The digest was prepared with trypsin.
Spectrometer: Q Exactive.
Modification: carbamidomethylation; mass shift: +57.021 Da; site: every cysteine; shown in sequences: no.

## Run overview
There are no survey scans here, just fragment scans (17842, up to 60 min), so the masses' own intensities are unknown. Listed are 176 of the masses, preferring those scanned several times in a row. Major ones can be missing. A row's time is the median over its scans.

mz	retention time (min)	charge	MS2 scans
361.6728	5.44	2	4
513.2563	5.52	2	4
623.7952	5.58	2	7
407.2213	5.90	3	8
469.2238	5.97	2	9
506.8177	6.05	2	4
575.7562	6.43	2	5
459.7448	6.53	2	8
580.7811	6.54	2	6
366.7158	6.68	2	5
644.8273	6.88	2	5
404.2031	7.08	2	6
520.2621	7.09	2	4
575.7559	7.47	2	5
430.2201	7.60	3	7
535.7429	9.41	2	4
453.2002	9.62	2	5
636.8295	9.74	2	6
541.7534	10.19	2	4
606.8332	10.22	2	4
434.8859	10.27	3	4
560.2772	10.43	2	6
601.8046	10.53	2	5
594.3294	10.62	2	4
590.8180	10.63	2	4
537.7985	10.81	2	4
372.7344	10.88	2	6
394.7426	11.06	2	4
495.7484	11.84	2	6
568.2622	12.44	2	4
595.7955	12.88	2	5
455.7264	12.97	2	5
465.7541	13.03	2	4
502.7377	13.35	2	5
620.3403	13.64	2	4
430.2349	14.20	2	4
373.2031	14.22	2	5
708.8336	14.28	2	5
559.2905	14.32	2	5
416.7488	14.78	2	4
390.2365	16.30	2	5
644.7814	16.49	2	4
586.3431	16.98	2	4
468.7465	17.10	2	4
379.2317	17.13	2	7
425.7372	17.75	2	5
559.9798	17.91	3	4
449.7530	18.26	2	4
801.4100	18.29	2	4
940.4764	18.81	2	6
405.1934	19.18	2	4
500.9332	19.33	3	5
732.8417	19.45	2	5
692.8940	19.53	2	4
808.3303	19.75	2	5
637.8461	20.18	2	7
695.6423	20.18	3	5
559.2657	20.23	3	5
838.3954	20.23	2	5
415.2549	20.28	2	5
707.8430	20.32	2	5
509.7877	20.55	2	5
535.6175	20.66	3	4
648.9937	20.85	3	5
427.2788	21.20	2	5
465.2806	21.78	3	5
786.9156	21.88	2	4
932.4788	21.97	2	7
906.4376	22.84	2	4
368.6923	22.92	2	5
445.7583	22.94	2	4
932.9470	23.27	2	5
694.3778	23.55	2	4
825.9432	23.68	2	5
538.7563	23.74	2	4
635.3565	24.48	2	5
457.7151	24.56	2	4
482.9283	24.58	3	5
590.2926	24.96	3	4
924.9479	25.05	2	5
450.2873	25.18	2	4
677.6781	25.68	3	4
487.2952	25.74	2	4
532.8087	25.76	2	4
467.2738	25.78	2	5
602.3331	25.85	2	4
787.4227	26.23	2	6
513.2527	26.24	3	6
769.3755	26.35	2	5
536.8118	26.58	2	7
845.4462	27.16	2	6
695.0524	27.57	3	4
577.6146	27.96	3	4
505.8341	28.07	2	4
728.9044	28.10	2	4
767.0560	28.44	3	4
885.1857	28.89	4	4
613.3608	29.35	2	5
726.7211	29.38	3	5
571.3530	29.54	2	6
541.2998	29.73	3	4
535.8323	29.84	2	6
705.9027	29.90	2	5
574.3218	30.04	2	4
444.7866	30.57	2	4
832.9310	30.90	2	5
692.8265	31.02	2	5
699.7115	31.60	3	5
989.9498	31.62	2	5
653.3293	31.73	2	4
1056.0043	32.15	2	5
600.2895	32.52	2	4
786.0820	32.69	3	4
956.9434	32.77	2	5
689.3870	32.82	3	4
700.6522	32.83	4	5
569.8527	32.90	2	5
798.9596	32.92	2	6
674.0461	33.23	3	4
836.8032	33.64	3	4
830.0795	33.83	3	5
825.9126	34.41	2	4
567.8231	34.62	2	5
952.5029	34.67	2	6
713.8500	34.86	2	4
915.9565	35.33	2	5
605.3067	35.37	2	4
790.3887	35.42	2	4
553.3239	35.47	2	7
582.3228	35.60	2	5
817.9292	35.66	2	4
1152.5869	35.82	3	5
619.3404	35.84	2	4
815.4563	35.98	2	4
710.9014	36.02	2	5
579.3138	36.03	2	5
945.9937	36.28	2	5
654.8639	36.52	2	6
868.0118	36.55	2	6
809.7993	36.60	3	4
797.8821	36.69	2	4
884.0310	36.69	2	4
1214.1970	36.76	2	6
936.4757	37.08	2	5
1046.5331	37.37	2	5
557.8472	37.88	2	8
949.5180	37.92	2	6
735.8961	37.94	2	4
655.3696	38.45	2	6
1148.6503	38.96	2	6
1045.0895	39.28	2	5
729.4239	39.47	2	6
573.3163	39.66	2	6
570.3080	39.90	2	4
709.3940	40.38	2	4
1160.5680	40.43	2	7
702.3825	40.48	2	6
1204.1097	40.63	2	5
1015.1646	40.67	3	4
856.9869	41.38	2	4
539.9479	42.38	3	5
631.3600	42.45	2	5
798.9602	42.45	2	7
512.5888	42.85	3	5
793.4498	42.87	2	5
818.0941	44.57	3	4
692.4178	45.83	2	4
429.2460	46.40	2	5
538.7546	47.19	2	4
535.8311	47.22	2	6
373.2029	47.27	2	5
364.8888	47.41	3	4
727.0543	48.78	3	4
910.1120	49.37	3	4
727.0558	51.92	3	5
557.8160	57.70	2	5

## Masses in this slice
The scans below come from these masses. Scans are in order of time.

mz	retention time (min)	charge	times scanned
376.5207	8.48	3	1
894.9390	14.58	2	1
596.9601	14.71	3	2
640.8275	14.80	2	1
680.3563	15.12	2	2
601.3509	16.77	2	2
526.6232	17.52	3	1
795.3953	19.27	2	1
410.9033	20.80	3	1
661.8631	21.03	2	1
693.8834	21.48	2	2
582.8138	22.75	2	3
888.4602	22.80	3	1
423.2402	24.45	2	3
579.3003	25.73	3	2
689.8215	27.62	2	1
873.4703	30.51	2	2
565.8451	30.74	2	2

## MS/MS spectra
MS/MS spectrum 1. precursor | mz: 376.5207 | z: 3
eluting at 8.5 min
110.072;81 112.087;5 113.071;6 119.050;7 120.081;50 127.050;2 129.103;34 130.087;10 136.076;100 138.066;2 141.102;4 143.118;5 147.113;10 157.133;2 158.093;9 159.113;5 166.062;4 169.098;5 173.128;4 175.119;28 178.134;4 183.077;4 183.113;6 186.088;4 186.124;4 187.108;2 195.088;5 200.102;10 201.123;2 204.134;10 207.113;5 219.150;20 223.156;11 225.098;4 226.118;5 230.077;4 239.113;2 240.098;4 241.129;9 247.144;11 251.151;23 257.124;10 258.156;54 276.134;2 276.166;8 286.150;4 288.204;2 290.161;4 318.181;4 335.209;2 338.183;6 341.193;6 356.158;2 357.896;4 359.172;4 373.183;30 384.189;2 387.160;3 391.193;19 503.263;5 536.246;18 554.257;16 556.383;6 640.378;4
Matched peaks: imm(R-NH3) = 112.087 | imm(F) = 120.081 | imm(Y) = 136.076 | y1-NH3 = 158.093 | y1 = 175.119 | internal QG = 186.088 | internal AQ = 200.102 | a2 = 219.150 | b2 = 247.144 | internal AQG = 257.124 | y2-H2O = 258.156 | y2 = 276.166 | b3 = 318.181 | y3-H2O = 373.183 | y3 = 391.193 | b5 = 503.263 | y4-H2O = 536.246 | y4 = 554.257
Candidate: FVAQGAYDTR 0.99

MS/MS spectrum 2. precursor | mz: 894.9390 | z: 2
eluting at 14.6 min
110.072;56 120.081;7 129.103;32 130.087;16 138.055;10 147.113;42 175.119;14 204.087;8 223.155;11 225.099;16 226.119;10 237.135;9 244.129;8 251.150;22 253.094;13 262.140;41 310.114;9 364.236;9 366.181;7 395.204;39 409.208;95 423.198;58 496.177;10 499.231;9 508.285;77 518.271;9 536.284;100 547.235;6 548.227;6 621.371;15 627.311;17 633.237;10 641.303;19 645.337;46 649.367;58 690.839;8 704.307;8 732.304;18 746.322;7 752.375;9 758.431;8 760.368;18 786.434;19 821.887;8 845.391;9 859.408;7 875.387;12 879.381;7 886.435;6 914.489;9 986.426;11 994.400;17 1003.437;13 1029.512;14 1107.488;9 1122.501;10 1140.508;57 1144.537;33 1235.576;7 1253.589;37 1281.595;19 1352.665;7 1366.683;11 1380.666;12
Matched peaks: imm(H) = 110.072 | imm(F) = 120.081 | y1-H2O = 129.103 | y1-NH3 = 130.087 | y1 = 147.113 | internal HL-CO = 223.155 | internal DH-CO = 225.099 | internal HV = 237.135 | y2-H2O = 244.129 | internal HL = 251.150 | internal DH = 253.094 | y2 = 262.140 | internal GDH = 310.114 | internal HLI = 364.236 | internal DHL = 366.181 | a4 = 395.204 | y3 = 409.208 | b4 = 423.198 | internal HQDD = 496.177 | internal DHVF = 499.231 | a5 = 508.285 | b5-H2O = 518.271 | b5 = 536.284 | a6 = 621.371 | b11++ = 641.303 | y5 = 645.337 | b6 = 649.367 | b12++ = 690.839 | y12++ = 752.375 | a7 = 758.431 | y6 = 760.368 | b7 = 786.434 | b14++ = 821.887 | y7 = 875.387 | p-NH3++ = 886.435 | b8 = 914.489 | y8-NH3 = 986.426 | y8 = 1003.437 | b9 = 1029.512 | y9-H2O = 1122.501 | y9 = 1140.508 | b10 = 1144.537 | y10-H2O = 1235.576 | y10 = 1253.589 | b11 = 1281.595 | a12 = 1352.665 | y11 = 1366.683 | b12 = 1380.666
Candidate: LGDHLIHQDDHVFN(+0.98)K 0.99

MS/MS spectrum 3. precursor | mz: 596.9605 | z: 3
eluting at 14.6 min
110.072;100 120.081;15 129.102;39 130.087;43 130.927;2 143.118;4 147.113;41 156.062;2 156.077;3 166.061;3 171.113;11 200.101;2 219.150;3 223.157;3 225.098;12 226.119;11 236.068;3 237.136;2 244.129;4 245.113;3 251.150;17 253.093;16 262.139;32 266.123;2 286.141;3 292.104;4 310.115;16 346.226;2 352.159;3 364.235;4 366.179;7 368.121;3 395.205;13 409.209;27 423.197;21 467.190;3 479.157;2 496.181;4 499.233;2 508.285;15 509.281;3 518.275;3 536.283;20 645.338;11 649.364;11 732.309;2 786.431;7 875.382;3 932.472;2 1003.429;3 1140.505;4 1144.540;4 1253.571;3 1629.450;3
Same neutral mass as scan 2, at another charge and at about the same time. Shared peaks include that scan's b10, y1, y2, y3, y5, y7, y9 and y10.
Matched peaks: imm(H) = 110.072 | imm(F) = 120.081 | y1-H2O = 129.102 | y1-NH3 = 130.087 | a2 = 143.118 | y1 = 147.113 | b2 = 171.113 | internal HL-CO = 223.157 | internal DH-CO = 225.098 | internal HV = 237.136 | y2-H2O = 244.129 | y2-NH3 = 245.113 | internal HL = 251.150 | internal DH = 253.093 | y2 = 262.139 | internal HQ = 266.123 | b3 = 286.141 | internal GDH = 310.115 | internal DHV = 352.159 | internal HLI = 364.235 | internal DHL = 366.179 | internal DDH = 368.121 | a4 = 395.205 | y3 = 409.209 | b4 = 423.197 | internal DDHV = 467.190 | internal HQDD = 496.181 | internal DHVF = 499.233 | y4 = 508.285 | b5-H2O = 518.275 | b5 = 536.283 | y5 = 645.338 | b6 = 649.364 | b7 = 786.431 | y7 = 875.382 | y9 = 1140.505 | b10 = 1144.540 | y10 = 1253.571
Candidate: LGDHLIHQDDHVFN(+0.98)K 0.99

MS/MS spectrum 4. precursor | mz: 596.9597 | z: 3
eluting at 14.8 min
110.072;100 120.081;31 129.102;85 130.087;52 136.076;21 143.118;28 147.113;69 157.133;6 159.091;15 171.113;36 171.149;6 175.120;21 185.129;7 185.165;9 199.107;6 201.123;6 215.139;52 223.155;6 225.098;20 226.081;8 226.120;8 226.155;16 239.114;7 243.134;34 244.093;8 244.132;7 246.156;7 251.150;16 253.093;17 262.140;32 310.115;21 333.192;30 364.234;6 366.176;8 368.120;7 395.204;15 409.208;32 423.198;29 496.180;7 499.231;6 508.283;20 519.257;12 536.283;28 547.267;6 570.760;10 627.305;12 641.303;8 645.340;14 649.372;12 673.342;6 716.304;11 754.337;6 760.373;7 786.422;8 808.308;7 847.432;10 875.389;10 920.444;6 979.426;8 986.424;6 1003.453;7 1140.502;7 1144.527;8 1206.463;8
Same precursor as scan 3 and at about the same time. The peaks in common include that scan's b10, y1, y2, y3, y4, y5, y7 and y9.
Matched peaks: imm(H) = 110.072 | imm(F) = 120.081 | y1-H2O = 129.102 | y1-NH3 = 130.087 | a2 = 143.118 | y1 = 147.113 | b2 = 171.113 | internal HL-CO = 223.155 | internal DH-CO = 225.098 | internal QD = 244.093 | y2-H2O = 244.132 | internal HL = 251.150 | internal DH = 253.093 | y2 = 262.140 | internal GDH = 310.115 | internal HLI = 364.234 | internal DHL = 366.176 | internal DDH = 368.120 | a4 = 395.204 | y3 = 409.208 | b4 = 423.198 | internal HQDD = 496.180 | internal DHVF = 499.231 | y4 = 508.283 | b5 = 536.283 | y9++ = 570.760 | y10++ = 627.305 | b11++ = 641.303 | y5 = 645.340 | b6 = 649.372 | y6 = 760.373 | b7 = 786.422 | y7 = 875.389 | y8-NH3 = 986.424 | y8 = 1003.453 | y9 = 1140.502 | b10 = 1144.527
Candidate: LGDHLIHQDDHVFN(+0.98)K 0.99

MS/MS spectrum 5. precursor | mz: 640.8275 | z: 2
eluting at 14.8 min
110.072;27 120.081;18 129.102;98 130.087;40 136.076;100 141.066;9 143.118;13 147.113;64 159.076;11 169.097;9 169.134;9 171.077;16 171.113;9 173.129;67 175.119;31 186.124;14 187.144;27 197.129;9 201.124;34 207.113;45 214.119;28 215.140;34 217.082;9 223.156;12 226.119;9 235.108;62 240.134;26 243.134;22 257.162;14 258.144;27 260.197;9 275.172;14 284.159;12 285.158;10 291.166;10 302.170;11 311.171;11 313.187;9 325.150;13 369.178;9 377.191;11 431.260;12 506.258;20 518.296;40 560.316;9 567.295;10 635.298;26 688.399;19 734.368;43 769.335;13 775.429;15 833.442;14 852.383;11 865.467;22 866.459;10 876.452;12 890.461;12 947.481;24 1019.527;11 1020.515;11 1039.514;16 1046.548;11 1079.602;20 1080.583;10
Matched peaks: -
Candidate: no reliable match

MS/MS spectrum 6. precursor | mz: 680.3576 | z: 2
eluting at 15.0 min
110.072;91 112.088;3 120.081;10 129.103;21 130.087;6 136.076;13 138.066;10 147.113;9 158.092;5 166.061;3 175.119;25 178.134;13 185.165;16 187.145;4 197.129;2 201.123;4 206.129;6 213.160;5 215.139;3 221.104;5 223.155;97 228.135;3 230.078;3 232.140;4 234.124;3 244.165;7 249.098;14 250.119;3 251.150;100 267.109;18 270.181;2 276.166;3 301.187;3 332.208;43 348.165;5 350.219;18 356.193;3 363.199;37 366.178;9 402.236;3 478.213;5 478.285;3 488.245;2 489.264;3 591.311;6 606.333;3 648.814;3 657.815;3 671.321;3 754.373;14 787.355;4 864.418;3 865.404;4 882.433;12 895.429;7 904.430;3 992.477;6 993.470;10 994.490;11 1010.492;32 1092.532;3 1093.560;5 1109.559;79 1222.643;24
Matched peaks: imm(H) = 110.072 | imm(R-NH3) = 112.088 | imm(Y) = 136.076 | y1-NH3 = 158.092 | y1 = 175.119 | internal LV-CO = 185.165 | internal LV = 213.160 | a2 = 223.155 | internal VQ = 228.135 | b2 = 251.150 | y2 = 276.166 | b3-H2O = 332.208 | b3 = 350.219 | internal VQQ = 356.193 | y3 = 363.199 | y5 = 591.311 | b5 = 606.333 | y6 = 754.373 | y7-H2O = 864.418 | y7-NH3 = 865.404 | y7 = 882.433 | y8-H2O = 992.477 | y8-NH3 = 993.470 | y8 = 1010.492 | y9-NH3 = 1092.532 | y9 = 1109.559 | y10 = 1222.643
Candidate: HLVQQYLDSTR 0.99

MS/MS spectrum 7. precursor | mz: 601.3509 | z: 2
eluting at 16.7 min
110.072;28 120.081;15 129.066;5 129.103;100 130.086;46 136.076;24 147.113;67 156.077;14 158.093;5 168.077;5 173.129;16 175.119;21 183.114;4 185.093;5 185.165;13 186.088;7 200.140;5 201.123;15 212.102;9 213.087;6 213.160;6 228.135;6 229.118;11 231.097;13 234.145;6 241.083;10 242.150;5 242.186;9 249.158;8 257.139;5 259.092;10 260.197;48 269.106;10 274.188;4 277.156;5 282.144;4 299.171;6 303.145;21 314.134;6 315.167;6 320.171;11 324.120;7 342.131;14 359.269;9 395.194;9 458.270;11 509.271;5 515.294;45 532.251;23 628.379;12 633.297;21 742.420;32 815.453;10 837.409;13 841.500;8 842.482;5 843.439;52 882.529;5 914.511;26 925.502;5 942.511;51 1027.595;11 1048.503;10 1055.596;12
Matched peaks: y1-H2O = 129.103 | y1-NH3 = 130.086 | imm(Y) = 136.076 | y1 = 147.113 | y2-H2O = 242.186 | y2 = 260.197 | b2-NH3 = 303.145 | internal PDT = 314.134 | b2 = 320.171 | y3 = 359.269 | b4 = 532.251 | b5 = 633.297 | b7 = 843.439 | y8 = 882.529 | a8 = 914.511 | b8 = 942.511 | a9 = 1027.595 | b9 = 1055.596
Candidate: YRPDTPLVLK 0.90

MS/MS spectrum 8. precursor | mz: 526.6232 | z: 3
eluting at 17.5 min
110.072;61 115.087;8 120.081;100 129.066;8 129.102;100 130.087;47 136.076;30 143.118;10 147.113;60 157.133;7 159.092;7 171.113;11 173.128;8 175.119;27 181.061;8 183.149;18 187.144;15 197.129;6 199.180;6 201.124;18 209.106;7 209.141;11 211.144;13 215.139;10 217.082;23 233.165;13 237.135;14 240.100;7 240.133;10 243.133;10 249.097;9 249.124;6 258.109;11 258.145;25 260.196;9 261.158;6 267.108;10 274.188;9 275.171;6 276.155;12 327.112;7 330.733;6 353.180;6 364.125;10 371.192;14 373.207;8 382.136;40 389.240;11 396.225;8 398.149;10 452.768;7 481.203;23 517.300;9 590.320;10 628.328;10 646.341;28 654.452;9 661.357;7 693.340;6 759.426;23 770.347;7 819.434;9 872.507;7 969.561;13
Matched peaks: imm(H) = 110.072 | y1-H2O = 129.102 | y1-NH3 = 130.087 | y1 = 147.113 | a2 = 217.082 | y2-H2O = 258.145 | y2 = 276.155 | internal IEQ-H2O = 353.180 | b3-H2O = 364.125 | internal IEQ = 371.192 | b3 = 382.136 | y3 = 389.240 | b4 = 481.203 | y4 = 517.300 | y5-H2O = 628.328 | y5 = 646.341 | y6 = 759.426 | b7 = 819.434 | y7 = 872.507 | y8 = 969.561
Candidate: DEHVKPLIEQIEK 0.99

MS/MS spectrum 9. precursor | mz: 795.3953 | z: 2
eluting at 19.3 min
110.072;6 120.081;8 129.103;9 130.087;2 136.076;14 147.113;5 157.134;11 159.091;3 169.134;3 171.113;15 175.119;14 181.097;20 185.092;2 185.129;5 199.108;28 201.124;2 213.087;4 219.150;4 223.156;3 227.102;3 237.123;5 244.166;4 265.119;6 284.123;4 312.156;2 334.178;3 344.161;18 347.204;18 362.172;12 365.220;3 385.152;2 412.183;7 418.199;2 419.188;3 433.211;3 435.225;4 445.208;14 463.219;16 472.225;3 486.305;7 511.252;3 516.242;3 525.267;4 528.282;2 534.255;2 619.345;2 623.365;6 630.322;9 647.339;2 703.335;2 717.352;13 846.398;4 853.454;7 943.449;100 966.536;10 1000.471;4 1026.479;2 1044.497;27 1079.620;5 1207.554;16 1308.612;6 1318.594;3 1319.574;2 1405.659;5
Matched peaks: -
Candidate: no reliable match

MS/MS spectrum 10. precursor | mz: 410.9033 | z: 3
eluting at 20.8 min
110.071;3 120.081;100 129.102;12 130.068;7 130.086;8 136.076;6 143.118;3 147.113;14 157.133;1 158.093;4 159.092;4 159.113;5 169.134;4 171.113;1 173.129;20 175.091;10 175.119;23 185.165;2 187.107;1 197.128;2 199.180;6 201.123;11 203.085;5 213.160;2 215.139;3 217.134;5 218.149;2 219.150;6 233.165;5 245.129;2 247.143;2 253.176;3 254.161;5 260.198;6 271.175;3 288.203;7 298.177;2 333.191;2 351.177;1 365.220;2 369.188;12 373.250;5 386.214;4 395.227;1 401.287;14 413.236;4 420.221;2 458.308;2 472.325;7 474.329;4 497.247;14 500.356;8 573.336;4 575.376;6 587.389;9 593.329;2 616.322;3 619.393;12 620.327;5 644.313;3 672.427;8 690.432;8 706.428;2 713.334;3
Matched peaks: imm(F) = 120.081 | y1-NH3 = 158.093 | y1 = 175.119 | b2 = 254.161 | b3-H2O = 351.177 | b3 = 369.188 | b4 = 497.247 | y5 = 587.389 | a5 = 616.322 | b5 = 644.313
Candidate: RPDQFTVLVR 0.90

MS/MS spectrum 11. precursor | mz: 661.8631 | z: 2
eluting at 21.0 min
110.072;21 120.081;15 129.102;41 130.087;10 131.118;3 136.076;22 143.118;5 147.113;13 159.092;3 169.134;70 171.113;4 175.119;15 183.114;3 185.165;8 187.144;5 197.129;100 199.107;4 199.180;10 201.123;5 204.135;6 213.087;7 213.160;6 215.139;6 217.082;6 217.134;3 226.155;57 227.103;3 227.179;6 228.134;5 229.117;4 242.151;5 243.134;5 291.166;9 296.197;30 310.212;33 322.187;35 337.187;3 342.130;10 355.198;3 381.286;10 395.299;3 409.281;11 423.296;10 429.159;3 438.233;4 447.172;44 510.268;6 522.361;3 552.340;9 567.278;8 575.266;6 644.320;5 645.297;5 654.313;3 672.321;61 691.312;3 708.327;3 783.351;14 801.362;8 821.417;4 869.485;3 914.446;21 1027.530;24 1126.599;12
Matched peaks: a2 = 169.134 | internal VI-CO = 185.165 | b2 = 197.129 | internal EP-CO = 199.107 | internal PD = 213.087 | internal VI = 213.160 | internal LE-CO = 215.139 | y2-H2O = 217.082 | internal PK = 226.155 | internal EP = 227.103 | internal LE = 243.134 | b3 = 296.197 | internal PVI = 310.212 | internal EPK-H2O = 337.187 | internal PDE = 342.130 | internal EPK = 355.198 | a4 = 381.286 | b4 = 409.281 | internal PVIL = 423.296 | y4-H2O = 429.159 | internal PKPD = 438.233 | y4 = 447.172 | b5 = 522.361 | internal PVILE = 552.340 | internal PKPDE = 567.278 | y5 = 575.266 | y6-H2O = 654.313 | y6 = 672.321 | y7-H2O = 783.351 | y7 = 801.362 | y8 = 914.446 | y9 = 1027.530 | y10 = 1126.599
Candidate: VPVILEPKPDES 0.99

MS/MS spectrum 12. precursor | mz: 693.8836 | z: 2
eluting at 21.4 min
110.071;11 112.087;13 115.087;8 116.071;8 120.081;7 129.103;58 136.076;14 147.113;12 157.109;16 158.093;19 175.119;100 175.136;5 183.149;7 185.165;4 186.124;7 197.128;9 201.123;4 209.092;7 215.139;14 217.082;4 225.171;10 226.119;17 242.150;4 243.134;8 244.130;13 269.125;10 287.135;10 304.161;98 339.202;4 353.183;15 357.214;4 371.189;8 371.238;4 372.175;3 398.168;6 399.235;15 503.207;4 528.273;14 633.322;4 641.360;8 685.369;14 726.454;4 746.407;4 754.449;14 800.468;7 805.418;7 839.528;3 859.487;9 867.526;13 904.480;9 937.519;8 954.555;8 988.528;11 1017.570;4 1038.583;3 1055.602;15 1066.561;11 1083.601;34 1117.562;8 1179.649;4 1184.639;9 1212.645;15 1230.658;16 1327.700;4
Matched peaks: imm(R-NH3) = 112.087 | y1-H2O = 157.109 | y1-NH3 = 158.093 | y1 = 175.119 | internal LS = 201.123 | internal IE-CO = 215.139 | internal SE = 217.082 | internal IE = 243.134 | y2-NH3 = 287.135 | y2 = 304.161 | a3 = 371.238 | internal IEE = 372.175 | b3 = 399.235 | y4-NH3 = 503.207 | b4 = 528.273 | y5 = 633.322 | b5 = 641.360 | p-NH3++ = 685.369 | a6 = 726.454 | y6 = 746.407 | b6 = 754.449 | a7 = 839.528 | y7 = 859.487 | b7 = 867.526 | b8-NH3 = 937.519 | b8 = 954.555 | y8 = 988.528 | a9 = 1055.602 | b9-NH3 = 1066.561 | b9 = 1083.601 | y9 = 1117.562 | b10 = 1212.645 | y10 = 1230.658
Candidate: RIEELLLSEER 0.50; else RIEELLISEER 0.50

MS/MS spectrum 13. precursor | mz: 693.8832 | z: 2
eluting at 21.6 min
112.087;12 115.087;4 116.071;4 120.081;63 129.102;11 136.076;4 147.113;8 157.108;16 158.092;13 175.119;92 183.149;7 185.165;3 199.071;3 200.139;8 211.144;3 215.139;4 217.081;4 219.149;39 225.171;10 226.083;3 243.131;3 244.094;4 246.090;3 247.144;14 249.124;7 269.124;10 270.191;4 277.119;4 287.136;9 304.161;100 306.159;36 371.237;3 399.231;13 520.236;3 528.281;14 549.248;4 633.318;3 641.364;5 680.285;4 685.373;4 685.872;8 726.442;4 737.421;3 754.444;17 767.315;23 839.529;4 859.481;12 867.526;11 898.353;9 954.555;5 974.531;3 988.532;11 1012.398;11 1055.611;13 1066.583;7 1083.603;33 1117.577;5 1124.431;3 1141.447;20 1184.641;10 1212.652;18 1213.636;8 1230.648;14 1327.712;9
Matched peaks: imm(R-NH3) = 112.087 | y1-H2O = 157.108 | y1-NH3 = 158.092 | y1 = 175.119 | internal SE-H2O = 199.071 | internal IE-CO = 215.139 | internal SE = 217.081 | internal IE = 243.131 | b2 = 270.191 | y2-NH3 = 287.136 | y2 = 304.161 | a3 = 371.237 | b3 = 399.231 | y4 = 520.236 | b4 = 528.281 | y5 = 633.318 | b5 = 641.364 | p-NH3++ = 685.373 | b6-NH3 = 737.421 | b6 = 754.444 | a7 = 839.529 | y7 = 859.481 | b7 = 867.526 | b8 = 954.555 | y8 = 988.532 | a9 = 1055.611 | b9-NH3 = 1066.583 | b9 = 1083.603 | y9 = 1117.577 | b10 = 1212.652 | y10-NH3 = 1213.636 | y10 = 1230.648
Candidate: RIEELLLSEER 0.50; else RIEELLISEER 0.50

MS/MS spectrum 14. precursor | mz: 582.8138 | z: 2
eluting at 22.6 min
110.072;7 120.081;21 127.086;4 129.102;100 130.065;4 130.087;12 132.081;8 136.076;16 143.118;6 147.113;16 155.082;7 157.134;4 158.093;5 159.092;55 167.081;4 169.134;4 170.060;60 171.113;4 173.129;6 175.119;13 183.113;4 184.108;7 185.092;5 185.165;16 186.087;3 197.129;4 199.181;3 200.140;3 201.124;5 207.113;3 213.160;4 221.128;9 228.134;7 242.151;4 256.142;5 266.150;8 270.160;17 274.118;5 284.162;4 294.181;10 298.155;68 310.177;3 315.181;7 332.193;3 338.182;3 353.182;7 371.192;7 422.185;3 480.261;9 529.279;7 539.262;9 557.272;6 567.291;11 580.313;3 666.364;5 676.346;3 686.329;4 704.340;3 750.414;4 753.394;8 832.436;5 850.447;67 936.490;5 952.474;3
Matched peaks: imm(F) = 120.081 | y1-H2O = 129.102 | y1-NH3 = 130.087 | y1 = 147.113 | imm(W) = 159.092 | internal PS-H2O = 167.081 | internal PS = 185.092 | internal PSV-H2O = 266.150 | internal SW = 274.118 | internal PSV = 284.162 | y2 = 294.181 | b2-NH3 = 298.155 | b2 = 315.181 | internal PSVS = 371.192 | y3 = 480.261 | internal PSVSW = 557.272 | y4 = 567.291 | y5 = 666.364 | internal PSVSWF = 704.340 | y6 = 753.394 | y7-H2O = 832.436 | y7 = 850.447
Candidate: WKPSVSWFK 0.99

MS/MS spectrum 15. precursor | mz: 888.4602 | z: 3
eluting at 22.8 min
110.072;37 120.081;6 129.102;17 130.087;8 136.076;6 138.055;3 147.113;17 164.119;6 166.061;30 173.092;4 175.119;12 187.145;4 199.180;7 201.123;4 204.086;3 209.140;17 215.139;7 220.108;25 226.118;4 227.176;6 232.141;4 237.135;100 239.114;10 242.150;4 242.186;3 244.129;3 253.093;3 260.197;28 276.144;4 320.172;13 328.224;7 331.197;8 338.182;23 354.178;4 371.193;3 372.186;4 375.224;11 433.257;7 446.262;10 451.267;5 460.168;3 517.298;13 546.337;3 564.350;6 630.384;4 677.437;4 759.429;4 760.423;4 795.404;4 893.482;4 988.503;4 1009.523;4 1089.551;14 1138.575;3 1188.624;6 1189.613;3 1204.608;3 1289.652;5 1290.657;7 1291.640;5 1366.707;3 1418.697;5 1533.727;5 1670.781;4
Matched peaks: -
Candidate: unknown

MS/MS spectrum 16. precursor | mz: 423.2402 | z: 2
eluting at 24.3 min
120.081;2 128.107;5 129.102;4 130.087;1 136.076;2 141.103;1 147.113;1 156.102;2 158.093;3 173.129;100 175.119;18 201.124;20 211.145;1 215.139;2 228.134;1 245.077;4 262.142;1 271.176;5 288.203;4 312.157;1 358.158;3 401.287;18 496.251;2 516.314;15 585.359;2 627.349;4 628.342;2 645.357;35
Matched peaks: y1-NH3 = 158.093 | a2 = 173.129 | y1 = 175.119 | b2 = 201.124 | internal ED = 245.077 | y2-NH3 = 271.176 | y2 = 288.203 | b3-H2O = 312.157 | internal LED = 358.158 | y3 = 401.287 | y4 = 516.314 | y5-H2O = 627.349 | y5 = 645.357
Candidate: SLEDILR 0.80; else other 0.20

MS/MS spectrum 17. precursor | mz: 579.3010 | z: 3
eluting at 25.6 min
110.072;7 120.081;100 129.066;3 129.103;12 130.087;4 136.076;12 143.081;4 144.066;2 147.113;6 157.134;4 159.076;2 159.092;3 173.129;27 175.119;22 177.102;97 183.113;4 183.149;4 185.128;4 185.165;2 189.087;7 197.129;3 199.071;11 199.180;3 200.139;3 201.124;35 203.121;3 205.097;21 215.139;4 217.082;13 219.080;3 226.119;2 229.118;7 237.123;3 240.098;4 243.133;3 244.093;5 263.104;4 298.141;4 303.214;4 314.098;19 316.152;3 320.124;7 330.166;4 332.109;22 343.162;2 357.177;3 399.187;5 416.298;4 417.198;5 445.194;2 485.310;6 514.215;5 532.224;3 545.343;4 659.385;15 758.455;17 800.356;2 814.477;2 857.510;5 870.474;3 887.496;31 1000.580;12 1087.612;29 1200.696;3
Matched peaks: imm(F) = 120.081 | internal IS-CO = 173.129 | y1 = 175.119 | a2 = 177.102 | internal IS-H2O = 183.113 | internal DT-CO = 189.087 | internal DT-H2O = 199.071 | y3-NH3++ = 200.139 | internal IS = 201.124 | b2 = 205.097 | internal IE-CO = 215.139 | internal DT = 217.082 | internal DI = 229.118 | internal IE = 243.133 | internal NE = 244.093 | internal FD = 263.104 | internal DIS-H2O = 298.141 | y2 = 303.214 | internal DTD-H2O = 314.098 | internal DIS = 316.152 | b3 = 320.124 | internal TDI = 330.166 | internal DTD = 332.109 | internal EVN = 343.162 | internal NEI = 357.177 | y3 = 416.298 | internal TDIS = 417.198 | internal DTDI = 445.194 | y4 = 545.343 | y5 = 659.385 | y6 = 758.455 | y7-NH3 = 870.474 | y7 = 887.496 | y8 = 1000.580 | y9 = 1087.612 | y10 = 1200.696
Candidate: GFDTDISIEVNEIKR 0.99

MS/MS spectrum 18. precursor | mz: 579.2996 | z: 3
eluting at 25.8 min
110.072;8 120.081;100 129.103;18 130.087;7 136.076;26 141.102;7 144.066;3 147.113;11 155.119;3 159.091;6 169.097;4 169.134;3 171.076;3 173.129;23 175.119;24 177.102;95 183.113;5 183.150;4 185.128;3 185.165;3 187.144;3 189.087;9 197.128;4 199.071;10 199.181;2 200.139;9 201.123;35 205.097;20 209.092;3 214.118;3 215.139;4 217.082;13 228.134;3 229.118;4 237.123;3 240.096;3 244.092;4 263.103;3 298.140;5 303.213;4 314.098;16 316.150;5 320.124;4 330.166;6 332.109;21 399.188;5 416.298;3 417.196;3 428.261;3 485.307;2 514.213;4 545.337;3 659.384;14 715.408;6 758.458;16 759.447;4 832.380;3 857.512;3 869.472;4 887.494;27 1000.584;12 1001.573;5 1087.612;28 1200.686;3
The same precursor as scan 17 and at about the same time. Shared peaks include that scan's y3, y4, y5, y6, y7, y8, y9 and y10.
Matched peaks: imm(F) = 120.081 | internal IS-CO = 173.129 | y1 = 175.119 | a2 = 177.102 | internal IS-H2O = 183.113 | internal DT-CO = 189.087 | internal DT-H2O = 199.071 | y3-NH3++ = 200.139 | internal IS = 201.123 | b2 = 205.097 | internal VN = 214.118 | internal DT = 217.082 | internal DI = 229.118 | internal NE = 244.092 | internal FD = 263.103 | internal DIS-H2O = 298.140 | y2 = 303.213 | internal DTD-H2O = 314.098 | internal DIS = 316.150 | b3 = 320.124 | internal TDI = 330.166 | internal DTD = 332.109 | y3 = 416.298 | internal TDIS = 417.196 | y4 = 545.337 | y5 = 659.384 | y6 = 758.458 | y7 = 887.494 | y8 = 1000.584 | y9 = 1087.612 | y10 = 1200.686
Candidate: GFDTDISIEVNEIKR 0.99

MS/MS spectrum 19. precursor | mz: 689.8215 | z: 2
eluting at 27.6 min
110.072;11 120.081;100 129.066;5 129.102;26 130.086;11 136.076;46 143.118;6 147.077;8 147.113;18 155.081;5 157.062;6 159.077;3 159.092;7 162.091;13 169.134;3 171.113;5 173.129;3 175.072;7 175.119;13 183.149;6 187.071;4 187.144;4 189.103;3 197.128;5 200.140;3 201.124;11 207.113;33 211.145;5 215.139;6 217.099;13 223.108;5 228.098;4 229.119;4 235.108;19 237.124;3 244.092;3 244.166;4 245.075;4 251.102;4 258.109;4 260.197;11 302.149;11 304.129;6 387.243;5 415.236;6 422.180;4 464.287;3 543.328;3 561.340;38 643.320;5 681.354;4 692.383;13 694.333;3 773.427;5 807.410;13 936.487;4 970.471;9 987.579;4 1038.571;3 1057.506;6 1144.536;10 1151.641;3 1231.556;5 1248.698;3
Matched peaks: imm(F) = 120.081 | y1-H2O = 129.102 | y1-NH3 = 130.086 | imm(Y) = 136.076 | internal SS-CO = 147.077 | y1 = 147.113 | internal PG = 155.081 | internal SS-H2O = 157.062 | internal SS = 175.072 | a2 = 207.113 | b2-H2O = 217.099 | internal SY-CO = 223.108 | b2 = 235.108 | internal SY = 251.102 | y2 = 260.197 | internal PGF = 302.149 | b3-H2O = 304.129 | internal PGFL = 415.236 | y4 = 464.287 | y5 = 561.340 | y6 = 692.383 | y7 = 807.410 | y8 = 970.471 | y9 = 1057.506 | y10 = 1144.536
Candidate: FSSSYDMPGFLK 0.99

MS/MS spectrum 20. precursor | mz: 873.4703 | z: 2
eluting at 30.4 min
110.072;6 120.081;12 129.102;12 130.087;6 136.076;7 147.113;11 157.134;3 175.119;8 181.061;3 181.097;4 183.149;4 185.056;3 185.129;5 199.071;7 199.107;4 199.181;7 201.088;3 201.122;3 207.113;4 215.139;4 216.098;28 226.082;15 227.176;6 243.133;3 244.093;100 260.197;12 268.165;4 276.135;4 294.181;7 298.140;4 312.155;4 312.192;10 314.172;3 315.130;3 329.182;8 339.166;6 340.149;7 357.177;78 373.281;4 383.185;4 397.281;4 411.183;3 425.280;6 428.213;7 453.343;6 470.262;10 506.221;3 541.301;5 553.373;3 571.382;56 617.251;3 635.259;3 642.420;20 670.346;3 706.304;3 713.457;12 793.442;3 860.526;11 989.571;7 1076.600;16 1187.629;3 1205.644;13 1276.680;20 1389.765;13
Matched peaks: imm(F) = 120.081 | y1-H2O = 129.102 | y1-NH3 = 130.087 | y1 = 147.113 | internal LA-CO = 157.134 | internal PT-H2O = 181.097 | internal LA = 185.129 | internal PT = 199.107 | internal IL-CO = 199.181 | internal AE = 201.088 | internal TI = 215.139 | a2 = 216.098 | b2-H2O = 226.082 | internal IL = 227.176 | internal EI = 243.133 | b2 = 244.093 | y2 = 260.197 | internal PTI-H2O = 294.181 | internal PTI = 312.192 | internal LAE = 314.172 | a3 = 329.182 | b3-H2O = 339.166 | b3-NH3 = 340.149 | b3 = 357.177 | y3 = 373.281 | internal PTII = 425.280 | b4 = 470.262 | b5 = 541.301 | y5-H2O = 553.373 | y5 = 571.382 | y6 = 642.420 | b6 = 670.346 | y7 = 713.457 | y8 = 860.526 | y9 = 989.571 | y10 = 1076.600 | y11-H2O = 1187.629 | y11 = 1205.644 | y12 = 1276.680 | y13 = 1389.765
Candidate: NEILAESEFAAPTIIK 0.99

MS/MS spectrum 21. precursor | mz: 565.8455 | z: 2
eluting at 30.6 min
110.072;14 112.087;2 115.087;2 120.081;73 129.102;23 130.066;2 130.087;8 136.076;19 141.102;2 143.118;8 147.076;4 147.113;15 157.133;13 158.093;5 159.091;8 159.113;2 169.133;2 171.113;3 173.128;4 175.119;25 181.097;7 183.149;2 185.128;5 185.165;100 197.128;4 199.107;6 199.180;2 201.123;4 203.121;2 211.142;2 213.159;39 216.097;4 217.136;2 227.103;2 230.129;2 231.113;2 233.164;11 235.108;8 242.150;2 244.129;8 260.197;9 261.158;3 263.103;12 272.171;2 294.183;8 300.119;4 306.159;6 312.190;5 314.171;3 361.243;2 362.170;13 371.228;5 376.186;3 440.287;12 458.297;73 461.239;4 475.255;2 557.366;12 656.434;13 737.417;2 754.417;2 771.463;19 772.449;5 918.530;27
Matched peaks: imm(F) = 120.081 | y1-H2O = 129.102 | y1-NH3 = 130.087 | y1 = 147.113 | internal VP-CO = 169.133 | internal PT-CO = 171.113 | internal PT-H2O = 181.097 | a2 = 185.165 | internal VP = 197.128 | internal PT = 199.107 | b2 = 213.159 | internal LF-CO = 233.164 | internal FD-CO = 235.108 | y2 = 260.197 | internal LF = 261.158 | internal FD = 263.103 | internal PTI-H2O = 294.183 | internal PTI = 312.190 | internal DVV = 314.171 | y3 = 361.243 | internal FDV = 362.170 | internal LFD = 376.186 | y4-H2O = 440.287 | y4 = 458.297 | internal FDVV = 461.239 | b4 = 475.255 | y5 = 557.366 | y6 = 656.434 | y7 = 771.463 | y8 = 918.530
Candidate: VLFDVVPTIK 0.99

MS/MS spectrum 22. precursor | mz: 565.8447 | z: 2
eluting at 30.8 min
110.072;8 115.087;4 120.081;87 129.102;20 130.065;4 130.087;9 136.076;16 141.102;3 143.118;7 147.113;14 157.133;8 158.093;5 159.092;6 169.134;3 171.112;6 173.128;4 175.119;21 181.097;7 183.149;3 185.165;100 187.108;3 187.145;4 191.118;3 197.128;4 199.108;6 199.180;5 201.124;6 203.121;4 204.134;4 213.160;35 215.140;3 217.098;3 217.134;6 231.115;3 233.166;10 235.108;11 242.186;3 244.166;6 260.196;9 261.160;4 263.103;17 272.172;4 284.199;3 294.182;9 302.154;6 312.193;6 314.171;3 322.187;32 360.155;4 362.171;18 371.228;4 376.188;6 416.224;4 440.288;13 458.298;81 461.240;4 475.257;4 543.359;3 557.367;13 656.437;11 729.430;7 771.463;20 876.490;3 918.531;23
The same precursor as scan 21 and at about the same time. The peaks in common include that scan's b4, y1, y2, y4, y5, y6, y7 and y8.
Matched peaks: imm(F) = 120.081 | y1-H2O = 129.102 | y1-NH3 = 130.087 | y1 = 147.113 | internal VP-CO = 169.134 | internal PT-CO = 171.112 | internal PT-H2O = 181.097 | a2 = 185.165 | internal TI-CO = 187.145 | internal VP = 197.128 | internal PT = 199.108 | b2 = 213.160 | internal TI = 215.140 | internal LF-CO = 233.166 | internal FD-CO = 235.108 | y2-H2O = 242.186 | y2 = 260.196 | internal LF = 261.160 | internal FD = 263.103 | internal PTI-H2O = 294.182 | internal PTI = 312.193 | internal DVV = 314.171 | internal FDV = 362.171 | internal LFD = 376.188 | y4-H2O = 440.288 | y4 = 458.298 | internal FDVV = 461.240 | b4 = 475.257 | y5 = 557.367 | y6 = 656.437 | y7 = 771.463 | y8 = 918.531
Candidate: VLFDVVPTIK 0.99

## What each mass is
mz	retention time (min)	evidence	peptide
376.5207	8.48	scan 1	FVAQGAYDTR
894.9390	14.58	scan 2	LGDHLIHQDDHVFN(+0.98)K
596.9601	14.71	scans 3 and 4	LGDHLIHQDDHVFN(+0.98)K
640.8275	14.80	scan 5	no label
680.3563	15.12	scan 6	HLVQQYLDSTR
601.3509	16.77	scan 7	YRPDTPLVLK
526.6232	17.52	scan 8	DEHVKPLIEQIEK
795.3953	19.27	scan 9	no label
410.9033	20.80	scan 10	RPDQFTVLVR
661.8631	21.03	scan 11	VPVILEPKPDES
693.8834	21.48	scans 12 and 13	RIEELLLSEER (I or L uncertain)
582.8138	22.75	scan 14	WKPSVSWFK
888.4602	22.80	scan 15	no label
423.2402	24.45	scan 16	SLEDILR (uncertain)
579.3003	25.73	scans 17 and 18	GFDTDISIEVNEIKR
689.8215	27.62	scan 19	FSSSYDMPGFLK
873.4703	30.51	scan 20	NEILAESEFAAPTIIK
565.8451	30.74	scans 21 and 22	VLFDVVPTIK